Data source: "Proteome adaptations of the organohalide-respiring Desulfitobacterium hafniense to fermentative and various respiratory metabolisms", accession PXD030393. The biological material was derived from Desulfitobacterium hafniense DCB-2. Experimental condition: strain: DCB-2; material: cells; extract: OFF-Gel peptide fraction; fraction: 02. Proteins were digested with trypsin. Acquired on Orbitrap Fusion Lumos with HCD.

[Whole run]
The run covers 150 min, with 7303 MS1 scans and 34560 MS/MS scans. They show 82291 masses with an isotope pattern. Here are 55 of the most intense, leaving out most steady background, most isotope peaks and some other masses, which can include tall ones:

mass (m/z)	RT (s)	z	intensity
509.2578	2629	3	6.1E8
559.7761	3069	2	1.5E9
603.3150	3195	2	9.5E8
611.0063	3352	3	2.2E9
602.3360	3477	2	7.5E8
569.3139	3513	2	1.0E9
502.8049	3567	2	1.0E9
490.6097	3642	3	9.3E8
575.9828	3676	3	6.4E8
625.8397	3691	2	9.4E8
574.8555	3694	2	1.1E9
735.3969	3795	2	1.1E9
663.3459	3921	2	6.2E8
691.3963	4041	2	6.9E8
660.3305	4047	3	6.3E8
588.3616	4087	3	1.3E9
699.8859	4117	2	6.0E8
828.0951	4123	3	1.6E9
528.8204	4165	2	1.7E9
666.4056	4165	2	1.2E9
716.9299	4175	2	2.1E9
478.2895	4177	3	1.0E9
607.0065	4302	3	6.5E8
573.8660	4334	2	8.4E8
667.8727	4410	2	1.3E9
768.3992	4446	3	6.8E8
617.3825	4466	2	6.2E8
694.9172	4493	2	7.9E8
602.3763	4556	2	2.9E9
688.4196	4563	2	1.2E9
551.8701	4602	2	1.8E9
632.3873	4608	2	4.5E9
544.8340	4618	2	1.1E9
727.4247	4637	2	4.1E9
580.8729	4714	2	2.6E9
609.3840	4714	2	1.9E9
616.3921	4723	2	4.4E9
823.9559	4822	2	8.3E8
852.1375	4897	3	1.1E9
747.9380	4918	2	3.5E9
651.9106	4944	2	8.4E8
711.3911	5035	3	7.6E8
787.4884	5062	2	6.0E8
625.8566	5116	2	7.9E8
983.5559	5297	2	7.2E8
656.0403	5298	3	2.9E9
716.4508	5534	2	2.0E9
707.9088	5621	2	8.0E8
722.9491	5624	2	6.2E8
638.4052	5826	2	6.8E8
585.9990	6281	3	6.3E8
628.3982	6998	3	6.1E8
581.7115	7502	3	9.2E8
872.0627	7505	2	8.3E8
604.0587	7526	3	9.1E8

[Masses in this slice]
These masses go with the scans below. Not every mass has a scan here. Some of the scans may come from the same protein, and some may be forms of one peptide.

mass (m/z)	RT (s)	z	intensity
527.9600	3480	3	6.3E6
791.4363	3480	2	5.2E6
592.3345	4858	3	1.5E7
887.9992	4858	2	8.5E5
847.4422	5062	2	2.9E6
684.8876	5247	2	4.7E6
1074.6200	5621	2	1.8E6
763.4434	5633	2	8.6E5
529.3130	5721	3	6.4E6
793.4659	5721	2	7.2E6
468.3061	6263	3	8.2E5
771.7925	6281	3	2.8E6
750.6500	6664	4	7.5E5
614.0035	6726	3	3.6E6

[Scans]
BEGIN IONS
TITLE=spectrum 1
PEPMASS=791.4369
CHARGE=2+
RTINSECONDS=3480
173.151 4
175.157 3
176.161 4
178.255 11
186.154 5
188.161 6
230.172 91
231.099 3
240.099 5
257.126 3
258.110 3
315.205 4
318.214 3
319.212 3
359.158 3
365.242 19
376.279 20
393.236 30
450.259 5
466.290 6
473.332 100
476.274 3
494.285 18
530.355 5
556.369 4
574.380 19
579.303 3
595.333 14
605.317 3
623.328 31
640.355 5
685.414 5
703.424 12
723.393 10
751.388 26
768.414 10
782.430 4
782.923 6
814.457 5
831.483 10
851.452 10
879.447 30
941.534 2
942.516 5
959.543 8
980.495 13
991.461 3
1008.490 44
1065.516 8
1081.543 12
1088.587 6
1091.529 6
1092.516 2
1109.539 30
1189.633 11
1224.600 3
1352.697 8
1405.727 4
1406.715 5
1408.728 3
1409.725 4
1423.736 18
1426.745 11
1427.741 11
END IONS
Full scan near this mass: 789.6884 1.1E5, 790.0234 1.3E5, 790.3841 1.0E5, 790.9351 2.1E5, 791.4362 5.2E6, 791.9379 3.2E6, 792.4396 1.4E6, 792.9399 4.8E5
Explained peaks:
y1+ +K(+229.16): 376.279
y2+ +P: 473.332
y3+ +T: 574.380
y4+ +E: 703.424
y5+ +Q: 831.483
y6+ +Q: 959.543
y7+ +E: 1088.587
y8+ +T: 1189.633
b1+ +(+229.16)-Y: 393.236
b2+ +T: 494.285
b3+ +E: 623.328
b4+ +Q: 751.388
b5+ +Q: 879.447
b6+ +E: 1008.490
b7+ +T: 1109.539
y3-H2O+: 556.369
y4-H2O+: 685.414
y5-NH3+: 814.457
y6-H2O+: 941.534
y6-NH3+: 942.516
b2-H2O+: 476.274
b3-H2O+: 605.317
b6-NH3+: 991.461
b7-H2O+: 1091.529
b7-NH3+: 1092.516
a1+: 365.242
a2+: 466.290
a3+: 595.333
a4+: 723.393
a5+: 851.452
a6+: 980.495
a7+: 1081.543
parent-H2O++: 782.430
parent-NH3++: 782.923
internal TE: 231.099
internal EQ-H2O: 240.099
internal QQ: 257.126
internal EQ: 258.110
internal TEQ: 359.158
tag ion: 230.172
Hits:
* (+229.16)-YTEQQETPK(+229.16), secure
From: ParB-like partition protein (Dhaf_4953, B8G0K9)

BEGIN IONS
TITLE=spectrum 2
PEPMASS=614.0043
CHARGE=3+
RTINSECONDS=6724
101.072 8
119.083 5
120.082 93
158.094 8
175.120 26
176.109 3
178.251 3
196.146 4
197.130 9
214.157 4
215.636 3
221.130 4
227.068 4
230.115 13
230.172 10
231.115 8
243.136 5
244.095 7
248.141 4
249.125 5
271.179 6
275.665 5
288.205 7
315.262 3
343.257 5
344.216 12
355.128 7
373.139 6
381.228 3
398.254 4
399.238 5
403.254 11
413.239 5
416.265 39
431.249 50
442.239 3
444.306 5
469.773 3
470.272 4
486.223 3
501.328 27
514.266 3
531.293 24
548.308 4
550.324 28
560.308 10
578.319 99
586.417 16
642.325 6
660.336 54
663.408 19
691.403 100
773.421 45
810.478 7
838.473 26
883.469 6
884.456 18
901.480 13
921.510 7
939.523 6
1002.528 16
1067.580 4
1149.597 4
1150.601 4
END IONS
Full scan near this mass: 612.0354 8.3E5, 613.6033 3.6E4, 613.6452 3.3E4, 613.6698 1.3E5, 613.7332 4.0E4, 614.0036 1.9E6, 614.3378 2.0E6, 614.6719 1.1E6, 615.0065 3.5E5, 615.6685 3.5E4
Explained peaks:
y1+ +R: 175.120
y2+ +L: 288.205
y3+ +Q: 416.265
y4+ +D: 531.293
y5+ +E: 660.336
y6+ +I: 773.421
y7+ +Q: 901.480
y8+ +T: 1002.528
y9+ +F: 1149.597
b1+ +(+229.16)-N: 344.216
b2+ +S: 431.249
b3+ +F: 578.319
b4+ +L: 691.403
b5+ +F: 838.473
b6+ +T: 939.523
b7+ +Q: 1067.580
y1-NH3+: 158.094
y2-NH3+: 271.179
y3-H2O+: 398.254
y3-NH3+: 399.238
y4-NH3+: 514.266
y5-H2O+: 642.325
y7-H2O+: 883.469
y7-NH3+: 884.456
y7-H2O++: 442.239
b2-H2O+: 413.239
b3-H2O+: 560.308
b6-H2O+: 921.510
a2+: 403.254
a3+: 550.324
a4+: 663.408
a5+: 810.478
internal FT-CO: 221.130
internal TQ: 230.115
internal FT-H2O: 231.115
internal IE: 243.136
internal DQ: 244.095
internal FT: 249.125
internal EDQ-H2O: 355.128
internal EDQ: 373.139
internal QIED: 486.223
imm(Q): 101.072
imm(F): 120.082
tag ion: 230.172
y9+ isotope: 1150.601
Hits:
* (+229.16)-NSFLFTQIEDQLR, secure
From: ParB-like partition protein (Dhaf_4953, B8G0K9)

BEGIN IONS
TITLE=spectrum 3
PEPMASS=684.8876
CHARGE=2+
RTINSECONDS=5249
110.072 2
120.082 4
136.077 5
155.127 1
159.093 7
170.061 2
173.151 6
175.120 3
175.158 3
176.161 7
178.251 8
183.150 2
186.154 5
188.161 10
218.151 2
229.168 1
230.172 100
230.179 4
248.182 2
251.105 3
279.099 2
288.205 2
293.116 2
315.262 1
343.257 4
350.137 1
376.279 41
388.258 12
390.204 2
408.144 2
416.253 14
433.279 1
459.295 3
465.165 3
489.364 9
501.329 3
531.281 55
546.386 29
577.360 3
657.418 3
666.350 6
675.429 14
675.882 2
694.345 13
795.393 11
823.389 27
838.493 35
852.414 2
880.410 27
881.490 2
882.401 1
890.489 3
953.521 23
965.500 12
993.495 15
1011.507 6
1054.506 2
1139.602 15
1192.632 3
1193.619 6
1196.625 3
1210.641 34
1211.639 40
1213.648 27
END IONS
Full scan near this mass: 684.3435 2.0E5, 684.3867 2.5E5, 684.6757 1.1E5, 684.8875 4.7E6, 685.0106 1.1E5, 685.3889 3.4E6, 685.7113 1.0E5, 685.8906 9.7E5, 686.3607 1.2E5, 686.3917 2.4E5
Explained peaks:
y1+ +K(+229.16): 376.279
y2+ +I: 489.364
y3+ +G: 546.386
y4+ +E: 675.429
y5+ +Y: 838.493
y6+ +D: 953.521
b1+ +(+229.16)-W: 416.253
b2+ +D: 531.281
b3+ +Y: 694.345
b4+ +E: 823.389
b5+ +G: 880.410
b6+ +I: 993.495
y4-H2O+: 657.418
a1+: 388.258
a3+: 666.350
a4+: 795.393
a5+: 852.414
a6+: 965.500
parent-H2O++: 675.882
internal DY-CO: 251.105
internal DY: 279.099
internal YE: 293.116
internal YEG: 350.137
internal DYE: 408.144
internal DYEG: 465.165
imm(Y): 136.077
imm(W): 159.093
tag ion: 230.172
Hits:
* (+229.16)-WDYEGIK(+229.16), secure
From: Prokaryotic membrane lipoprotein lipid attachment site profile (Dhaf_2543, B8FUF6)

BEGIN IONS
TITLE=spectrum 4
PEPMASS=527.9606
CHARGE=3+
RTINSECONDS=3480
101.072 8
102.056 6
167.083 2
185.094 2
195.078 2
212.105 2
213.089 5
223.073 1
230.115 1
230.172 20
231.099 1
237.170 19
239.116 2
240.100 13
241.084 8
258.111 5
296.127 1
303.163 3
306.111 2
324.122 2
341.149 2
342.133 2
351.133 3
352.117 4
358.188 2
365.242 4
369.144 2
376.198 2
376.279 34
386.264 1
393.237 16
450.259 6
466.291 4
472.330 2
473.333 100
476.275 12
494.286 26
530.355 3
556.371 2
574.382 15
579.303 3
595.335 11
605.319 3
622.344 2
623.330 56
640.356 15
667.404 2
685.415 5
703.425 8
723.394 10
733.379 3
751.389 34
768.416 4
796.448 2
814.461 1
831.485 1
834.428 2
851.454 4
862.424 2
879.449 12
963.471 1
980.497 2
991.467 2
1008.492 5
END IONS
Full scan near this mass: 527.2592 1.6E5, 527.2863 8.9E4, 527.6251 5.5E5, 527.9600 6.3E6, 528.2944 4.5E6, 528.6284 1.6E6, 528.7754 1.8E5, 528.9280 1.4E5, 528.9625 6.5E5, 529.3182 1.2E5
The same neutral mass as scan 1, at another charge and at about the same time. Recurring here: scan 1's b4+, b5+, b6+, y1+, y2+, y3+, y4+ and y5+.
Explained peaks:
y1+ +K(+229.16): 376.279
y2+ +P: 473.333
y2++: 237.170
y3+ +T: 574.382
y4+ +E: 703.425
y5+ +Q: 831.485
b1+ +(+229.16)-Y: 393.237
b2+ +T: 494.286
b3+ +E: 623.330
b4+ +Q: 751.389
b5+ +Q: 879.449
b6+ +E: 1008.492
y3-H2O+: 556.371
y4-H2O+: 685.415
y5-NH3+: 814.461
b2-H2O+: 476.275
b3-H2O+: 605.319
b4-H2O+: 733.379
b5-NH3+: 862.424
b6-NH3+: 991.467
a1+: 365.242
a2+: 466.291
a3+: 595.335
a4+: 723.394
a5+: 851.454
a6+: 980.497
internal TE-H2O: 213.089
internal EQ-CO: 230.115
internal TE: 231.099
internal EQ-H2O: 240.100
internal EQ: 258.111
imm(Q): 101.072
imm(E): 102.056
tag ion: 230.172
Hits:
* (+229.16)-YTEQQETPK(+229.16), secure
From: ParB-like partition protein (Dhaf_4953, B8G0K9)

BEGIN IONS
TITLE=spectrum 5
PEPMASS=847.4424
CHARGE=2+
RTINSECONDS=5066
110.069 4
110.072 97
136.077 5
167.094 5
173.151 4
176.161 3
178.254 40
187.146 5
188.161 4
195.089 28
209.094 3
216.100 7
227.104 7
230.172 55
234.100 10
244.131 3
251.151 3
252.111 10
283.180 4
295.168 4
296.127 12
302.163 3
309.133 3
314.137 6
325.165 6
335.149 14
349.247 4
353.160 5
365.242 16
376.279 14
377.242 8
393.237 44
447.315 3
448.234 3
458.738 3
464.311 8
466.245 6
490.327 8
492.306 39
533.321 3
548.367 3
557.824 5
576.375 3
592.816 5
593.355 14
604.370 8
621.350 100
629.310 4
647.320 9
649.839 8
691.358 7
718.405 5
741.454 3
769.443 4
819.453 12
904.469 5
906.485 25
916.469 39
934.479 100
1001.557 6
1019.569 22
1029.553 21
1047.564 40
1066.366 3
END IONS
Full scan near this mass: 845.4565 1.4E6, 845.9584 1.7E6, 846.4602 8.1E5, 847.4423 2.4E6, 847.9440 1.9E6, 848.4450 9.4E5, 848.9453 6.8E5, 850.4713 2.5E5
Explained peaks:
y2+ +LY: 295.168
y6+: 647.320
b1+ +(+229.16)-Y: 393.237
b2+ +V: 492.306
b3+ +E: 621.350
b4+ +P: 718.405
b6+ +ES: 934.479
b7+ +I: 1047.564
b8++ +H: 592.816
b10++ +GG: 649.839
y6-H2O+: 629.310
b6-H2O+: 916.469
b7-H2O+: 1029.553
b11-H2O++: 691.358
a1+: 365.242
a2+: 464.311
a3+: 593.355
a6+: 906.485
a7+: 1019.569
internal HG-CO: 167.094
internal HG: 195.089
internal EP-H2O: 209.094
internal GGT: 216.100
internal EP: 227.104
internal IH: 251.151
internal HGG: 252.111
internal PES-H2O: 296.127
internal PES: 314.137
internal HGGT: 353.160
imm(H): 110.072
imm(Y): 136.077
tag ion: 230.172
Hits:
* (+229.16)-YVEPESIHGGTLY, secure
From: Prokaryotic membrane lipoprotein lipid attachment site profile (Dhaf_2543, B8FUF6)

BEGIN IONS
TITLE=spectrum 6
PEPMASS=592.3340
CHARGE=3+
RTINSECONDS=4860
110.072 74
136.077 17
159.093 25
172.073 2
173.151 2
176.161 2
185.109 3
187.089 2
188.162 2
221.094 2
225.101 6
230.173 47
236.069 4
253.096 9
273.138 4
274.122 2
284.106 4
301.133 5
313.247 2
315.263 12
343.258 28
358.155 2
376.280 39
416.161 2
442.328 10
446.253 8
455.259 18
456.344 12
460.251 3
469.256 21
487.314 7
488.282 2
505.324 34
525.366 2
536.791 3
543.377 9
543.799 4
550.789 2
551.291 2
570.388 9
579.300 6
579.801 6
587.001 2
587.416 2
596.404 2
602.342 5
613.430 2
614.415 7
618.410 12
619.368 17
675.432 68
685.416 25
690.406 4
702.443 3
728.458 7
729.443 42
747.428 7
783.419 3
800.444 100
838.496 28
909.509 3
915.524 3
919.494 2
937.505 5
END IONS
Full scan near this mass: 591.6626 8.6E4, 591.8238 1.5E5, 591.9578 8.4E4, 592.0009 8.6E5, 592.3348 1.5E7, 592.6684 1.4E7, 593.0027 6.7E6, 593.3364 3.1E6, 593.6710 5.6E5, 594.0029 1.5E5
Explained peaks:
y1+ +K(+229.16): 376.280
y2+ +E: 505.324
y3+ +L: 618.410
y4+ +G: 675.432
y5+ +Y: 838.496
y6++ +H: 488.282
b1+ +(+229.16)-I: 343.258
b2+ +L: 456.344
b3+ +N: 570.388
b4+ +D: 685.416
b5+ +D: 800.444
b6+ +H: 937.505
b6++: 469.256
b7++ +Y: 550.789
b8++ +G: 579.300
y2-H2O+: 487.314
y7-H2O++: 536.791
b5-NH3+: 783.419
b6-H2O+: 919.494
b6-H2O++: 460.251
a1+: 315.263
a6+: 909.509
internal YG: 221.094
internal DH-CO: 225.101
internal DH: 253.096
internal HY-CO: 273.138
internal HY: 301.133
internal HYG: 358.155
internal DHY: 416.161
imm(H): 110.072
imm(Y): 136.077
tag ion: 230.173
b7++ isotope: 551.291
b8++ isotope: 579.801
Hits:
* (+229.16)-ILNDDHYGLEK(+229.16), secure
From: Lon protease (lon, B8FVH1)

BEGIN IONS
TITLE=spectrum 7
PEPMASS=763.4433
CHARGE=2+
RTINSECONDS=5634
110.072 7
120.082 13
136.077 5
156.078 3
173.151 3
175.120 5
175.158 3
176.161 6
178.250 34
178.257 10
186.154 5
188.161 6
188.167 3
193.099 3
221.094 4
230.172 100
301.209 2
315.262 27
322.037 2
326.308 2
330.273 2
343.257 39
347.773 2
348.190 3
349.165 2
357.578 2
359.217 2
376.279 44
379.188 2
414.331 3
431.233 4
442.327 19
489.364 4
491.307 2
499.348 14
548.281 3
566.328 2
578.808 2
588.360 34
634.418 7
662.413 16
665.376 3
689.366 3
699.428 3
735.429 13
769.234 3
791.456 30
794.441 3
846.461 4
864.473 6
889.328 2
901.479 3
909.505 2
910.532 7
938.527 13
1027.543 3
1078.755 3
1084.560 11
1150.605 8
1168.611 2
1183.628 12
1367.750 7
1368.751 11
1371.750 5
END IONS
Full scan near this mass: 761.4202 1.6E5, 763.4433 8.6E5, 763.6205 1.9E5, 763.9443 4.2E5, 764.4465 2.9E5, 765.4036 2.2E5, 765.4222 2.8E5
Explained peaks:
y1+ +K(+229.16): 376.279
y2+ +D: 491.307
y3+ +P: 588.360
y4+ +F: 735.429
y5+ +E: 864.473
y6+ +Y: 1027.543
y7+ +G: 1084.560
y8+ +V: 1183.628
b1+ +(+229.16)-I: 343.257
b2+ +V: 442.327
b3+ +G: 499.348
b4+ +Y: 662.413
b5+ +E: 791.456
b6+ +F: 938.527
b8+ +PD: 1150.605
y4-H2O++: 359.217
y5-H2O+: 846.461
a1+: 315.262
a2+: 414.331
a4+: 634.418
a6+: 910.532
internal GY-CO: 193.099
internal GY: 221.094
imm(F): 120.082
imm(Y): 136.077
tag ion: 230.172
Hits:
* (+229.16)-IVGYEFPDK(+229.16), secure
From: Uncharacterized protein (Dhaf_0377, B8G1S1)

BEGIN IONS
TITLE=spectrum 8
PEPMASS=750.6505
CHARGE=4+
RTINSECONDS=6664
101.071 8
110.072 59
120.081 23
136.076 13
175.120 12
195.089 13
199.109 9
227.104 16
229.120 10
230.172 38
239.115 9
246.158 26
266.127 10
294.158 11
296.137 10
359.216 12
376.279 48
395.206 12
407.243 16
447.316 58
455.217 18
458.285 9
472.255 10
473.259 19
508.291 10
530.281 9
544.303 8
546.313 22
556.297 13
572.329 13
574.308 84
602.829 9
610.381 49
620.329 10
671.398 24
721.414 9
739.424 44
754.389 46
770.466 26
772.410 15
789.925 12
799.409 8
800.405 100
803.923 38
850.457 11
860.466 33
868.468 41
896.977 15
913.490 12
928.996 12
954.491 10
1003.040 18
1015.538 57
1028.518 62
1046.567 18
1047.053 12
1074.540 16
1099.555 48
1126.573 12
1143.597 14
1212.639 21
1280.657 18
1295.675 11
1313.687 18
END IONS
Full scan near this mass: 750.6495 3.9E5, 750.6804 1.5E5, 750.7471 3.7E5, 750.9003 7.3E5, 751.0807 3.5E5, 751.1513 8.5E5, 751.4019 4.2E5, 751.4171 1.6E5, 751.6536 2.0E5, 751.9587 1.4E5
Explained peaks:
y1+ +K(+229.16): 376.279
y2+ +A: 447.316
y3+ +Y: 610.381
y4+ +E: 739.424
y5+ +E: 868.468
y6+ +F: 1015.538
y7+ +Q: 1143.597
y8+ +H: 1280.657
b1+ +(+229.16)-E: 359.216
b2+ +N: 473.259
b3+ +T: 574.308
b5+ +PE: 800.405
b6+ +I: 913.490
b7+ +D: 1028.518
b8+ +A: 1099.555
b9+ +L: 1212.639
b10+ +T: 1313.687
b12++ +HG: 754.389
b13++ +V: 803.923
b14++ +I: 860.466
b15++ +H: 928.996
y4-H2O+: 721.414
y5-H2O+: 850.457
y7-NH3+: 1126.573
b3-H2O+: 556.297
b10-H2O+: 1295.675
a3+: 546.313
a5+: 772.410
internal HG: 195.089
internal TP: 199.109
internal PE: 227.104
internal ID: 229.120
internal TH: 239.115
internal HQ: 266.127
internal HGV: 294.158
internal THG: 296.137
internal THGV: 395.206
internal HGVI: 407.243
internal PEID: 455.217
imm(Q): 101.071
imm(H): 110.072
imm(F): 120.081
imm(Y): 136.076
tag ion: 230.172
Hits:
* (+229.16)-ENTPEIDALTHGVIHQFEEYAK(+229.16), secure
From: Lon protease (lon, B8FVH1)

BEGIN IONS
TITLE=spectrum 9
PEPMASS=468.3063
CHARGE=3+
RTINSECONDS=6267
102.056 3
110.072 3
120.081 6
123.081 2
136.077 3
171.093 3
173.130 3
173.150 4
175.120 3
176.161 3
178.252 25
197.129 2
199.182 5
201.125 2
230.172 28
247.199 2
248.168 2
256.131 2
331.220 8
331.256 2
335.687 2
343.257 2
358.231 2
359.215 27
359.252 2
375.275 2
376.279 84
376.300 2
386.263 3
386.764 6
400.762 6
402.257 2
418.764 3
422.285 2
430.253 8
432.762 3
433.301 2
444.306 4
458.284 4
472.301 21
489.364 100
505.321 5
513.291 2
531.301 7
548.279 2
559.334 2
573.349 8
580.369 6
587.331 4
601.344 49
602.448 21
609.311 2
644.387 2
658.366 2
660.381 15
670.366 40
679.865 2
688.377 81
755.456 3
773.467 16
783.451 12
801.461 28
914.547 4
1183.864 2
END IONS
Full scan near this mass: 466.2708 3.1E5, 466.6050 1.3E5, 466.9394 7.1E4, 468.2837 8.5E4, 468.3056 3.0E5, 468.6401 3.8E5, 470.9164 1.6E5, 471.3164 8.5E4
Explained peaks:
y1+ +K(+229.16): 376.279
y2+ +L: 489.364
y3+ +I: 602.448
b1+ +(+229.16)-E: 359.215
b2+ +L: 472.301
b3+ +E: 601.344
b4+ +S: 688.377
b5+ +L: 801.461
b6+ +I: 914.547
y1-NH3+: 359.252
b4-H2O+: 670.366
b5-H2O+: 783.451
a1+: 331.220
a2+: 444.306
a3+: 573.349
a4+: 660.381
a5+: 773.467
internal SL-CO: 173.130
internal SL: 201.125
imm(E): 102.056
tag ion: 230.172
Hits:
* (+229.16)-ELESLILK(+229.16), probable
From: ParB-like partition protein (Dhaf_4953, B8G0K9)

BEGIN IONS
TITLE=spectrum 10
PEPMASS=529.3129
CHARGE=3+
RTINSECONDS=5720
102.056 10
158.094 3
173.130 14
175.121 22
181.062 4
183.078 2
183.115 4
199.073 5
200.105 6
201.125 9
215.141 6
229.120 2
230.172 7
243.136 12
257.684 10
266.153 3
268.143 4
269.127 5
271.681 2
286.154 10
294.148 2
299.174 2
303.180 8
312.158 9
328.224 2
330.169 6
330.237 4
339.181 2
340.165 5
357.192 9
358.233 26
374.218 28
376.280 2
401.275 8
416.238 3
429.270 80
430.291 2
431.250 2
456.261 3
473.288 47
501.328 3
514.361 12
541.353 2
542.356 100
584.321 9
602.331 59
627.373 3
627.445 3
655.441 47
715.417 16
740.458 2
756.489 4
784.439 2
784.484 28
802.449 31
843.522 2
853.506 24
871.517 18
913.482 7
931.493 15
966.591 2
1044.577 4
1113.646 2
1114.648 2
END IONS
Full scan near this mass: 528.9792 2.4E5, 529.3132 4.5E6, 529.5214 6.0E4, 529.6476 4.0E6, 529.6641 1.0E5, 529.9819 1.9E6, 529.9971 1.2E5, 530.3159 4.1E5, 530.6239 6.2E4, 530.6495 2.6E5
Explained peaks:
y1+ +R: 175.121
y2+ +Q: 303.180
y3+ +A: 374.218
y4+ +V: 473.288
y5+ +E: 602.331
y6+ +L: 715.417
y7+ +S: 802.449
y8+ +E: 931.493
y9+ +L: 1044.577
b1+ +(+229.16)-Q: 358.233
b2+ +A: 429.270
b3+ +I: 542.356
b4+ +L: 655.441
b5+ +E: 784.484
b6+ +S: 871.517
b8+ +LE: 1113.646
y1-NH3+: 158.094
y2-NH3+: 286.154
y3-NH3+: 357.192
y4-NH3+: 456.261
y5-H2O+: 584.321
y7-H2O+: 784.439
y8-H2O+: 913.482
b6-H2O+: 853.506
b7-H2O+: 966.591
a1+: 330.237
a2+: 401.275
a3+: 514.361
a4+: 627.445
a5+: 756.489
a6+: 843.522
internal SL-CO: 173.130
internal SL-H2O: 183.115
internal AQ: 200.105
internal SL: 201.125
internal LE-CO: 215.141
internal EV: 229.120
internal LE: 243.136
internal VAQ: 299.174
internal LES-H2O: 312.158
internal LES: 330.169
imm(E): 102.056
tag ion: 230.172
b8+ isotope: 1114.648
Hits:
* (+229.16)-QAILESLEVAQR, secure
From: Lon protease (lon, B8FVH1)

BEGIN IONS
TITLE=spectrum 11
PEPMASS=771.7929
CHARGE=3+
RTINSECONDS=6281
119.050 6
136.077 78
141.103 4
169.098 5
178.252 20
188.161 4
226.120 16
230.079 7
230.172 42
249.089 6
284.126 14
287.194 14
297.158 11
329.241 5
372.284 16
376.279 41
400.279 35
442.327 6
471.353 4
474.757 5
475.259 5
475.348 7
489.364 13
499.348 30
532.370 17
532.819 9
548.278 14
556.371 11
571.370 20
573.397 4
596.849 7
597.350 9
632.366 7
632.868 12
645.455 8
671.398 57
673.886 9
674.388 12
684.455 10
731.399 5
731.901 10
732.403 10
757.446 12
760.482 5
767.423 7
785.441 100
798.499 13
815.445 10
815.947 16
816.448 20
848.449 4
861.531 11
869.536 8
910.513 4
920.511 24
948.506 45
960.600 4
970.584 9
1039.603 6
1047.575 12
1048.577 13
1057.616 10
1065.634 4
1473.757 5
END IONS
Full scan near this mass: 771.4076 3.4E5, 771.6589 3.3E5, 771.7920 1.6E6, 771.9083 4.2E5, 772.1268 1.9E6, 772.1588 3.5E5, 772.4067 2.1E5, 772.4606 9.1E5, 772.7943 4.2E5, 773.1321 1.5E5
Explained peaks:
y1+ +K(+229.16): 376.279
y2+ +V: 475.348
y3+ +G: 532.370
y4+ +L: 645.455
y5+ +D: 760.482
y6+ +T: 861.531
y7+ +V: 960.600
b1+ +(+229.16)-V: 329.241
b2+ +L: 442.327
b3+ +E: 571.370
b4+ +I: 684.455
b5+ +N: 798.499
b6+ +A: 869.536
b7+ +T: 970.584
b8+ +S: 1057.616
b8-H2O+: 1039.603
tag ion: 230.172
Hits:
* (+229.16)-VLEINATSPQAVTDLGVK(+229.16), secure
From: Prokaryotic membrane lipoprotein lipid attachment site profile (Dhaf_2543, B8FUF6)

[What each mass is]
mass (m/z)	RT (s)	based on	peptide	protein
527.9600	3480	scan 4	(+229.16)-YTEQQETPK(+229.16)	ParB-like partition protein (B8G0K9)
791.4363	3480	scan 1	(+229.16)-YTEQQETPK(+229.16)	ParB-like partition protein (B8G0K9)
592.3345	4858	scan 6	(+229.16)-ILNDDHYGLEK(+229.16)	lon
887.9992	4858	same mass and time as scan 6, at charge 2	(+229.16)-ILNDDHYGLEK(+229.16)	lon
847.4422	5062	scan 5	(+229.16)-YVEPESIHGGTLY	Prokaryotic membrane lipoprotein lipid attachment site profile (B8FUF6)
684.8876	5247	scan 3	(+229.16)-WDYEGIK(+229.16)	Prokaryotic membrane lipoprotein lipid attachment site profile (B8FUF6)
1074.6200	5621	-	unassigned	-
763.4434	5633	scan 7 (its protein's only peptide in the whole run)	(+229.16)-IVGYEFPDK(+229.16)	Uncharacterized protein (B8G1S1) (rests on one peptide)
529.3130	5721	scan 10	(+229.16)-QAILESLEVAQR	lon
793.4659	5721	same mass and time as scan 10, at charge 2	(+229.16)-QAILESLEVAQR	lon
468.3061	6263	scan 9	(+229.16)-ELESLILK(+229.16)	ParB-like partition protein (B8G0K9)
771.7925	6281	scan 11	(+229.16)-VLEINATSPQAVTDLGVK(+229.16)	Prokaryotic membrane lipoprotein lipid attachment site profile (B8FUF6)
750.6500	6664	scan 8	(+229.16)-ENTPEIDALTHGVIHQFEEYAK(+229.16)	lon
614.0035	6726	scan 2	(+229.16)-NSFLFTQIEDQLR	ParB-like partition protein (B8G0K9)

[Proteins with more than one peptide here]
- Scans 1, 2, 4 and 9: 3 peptides of ParB-like partition protein (Dhaf_4953, B8G0K9). These scans cover residues 209-225 and 231-243 of its 283 residues.
- Scans 3, 5 and 11: 3 peptides of Prokaryotic membrane lipoprotein lipid attachment site profile (Dhaf_2543, B8FUF6). These scans cover residues 284-290, 300-317 and 333-345 of its 392 residues.
- Scans 6, 8 and 10: 3 peptides of Lon protease (lon, B8FVH1). These scans cover residues 119-140, 178-189 and 316-326 of its 804 residues.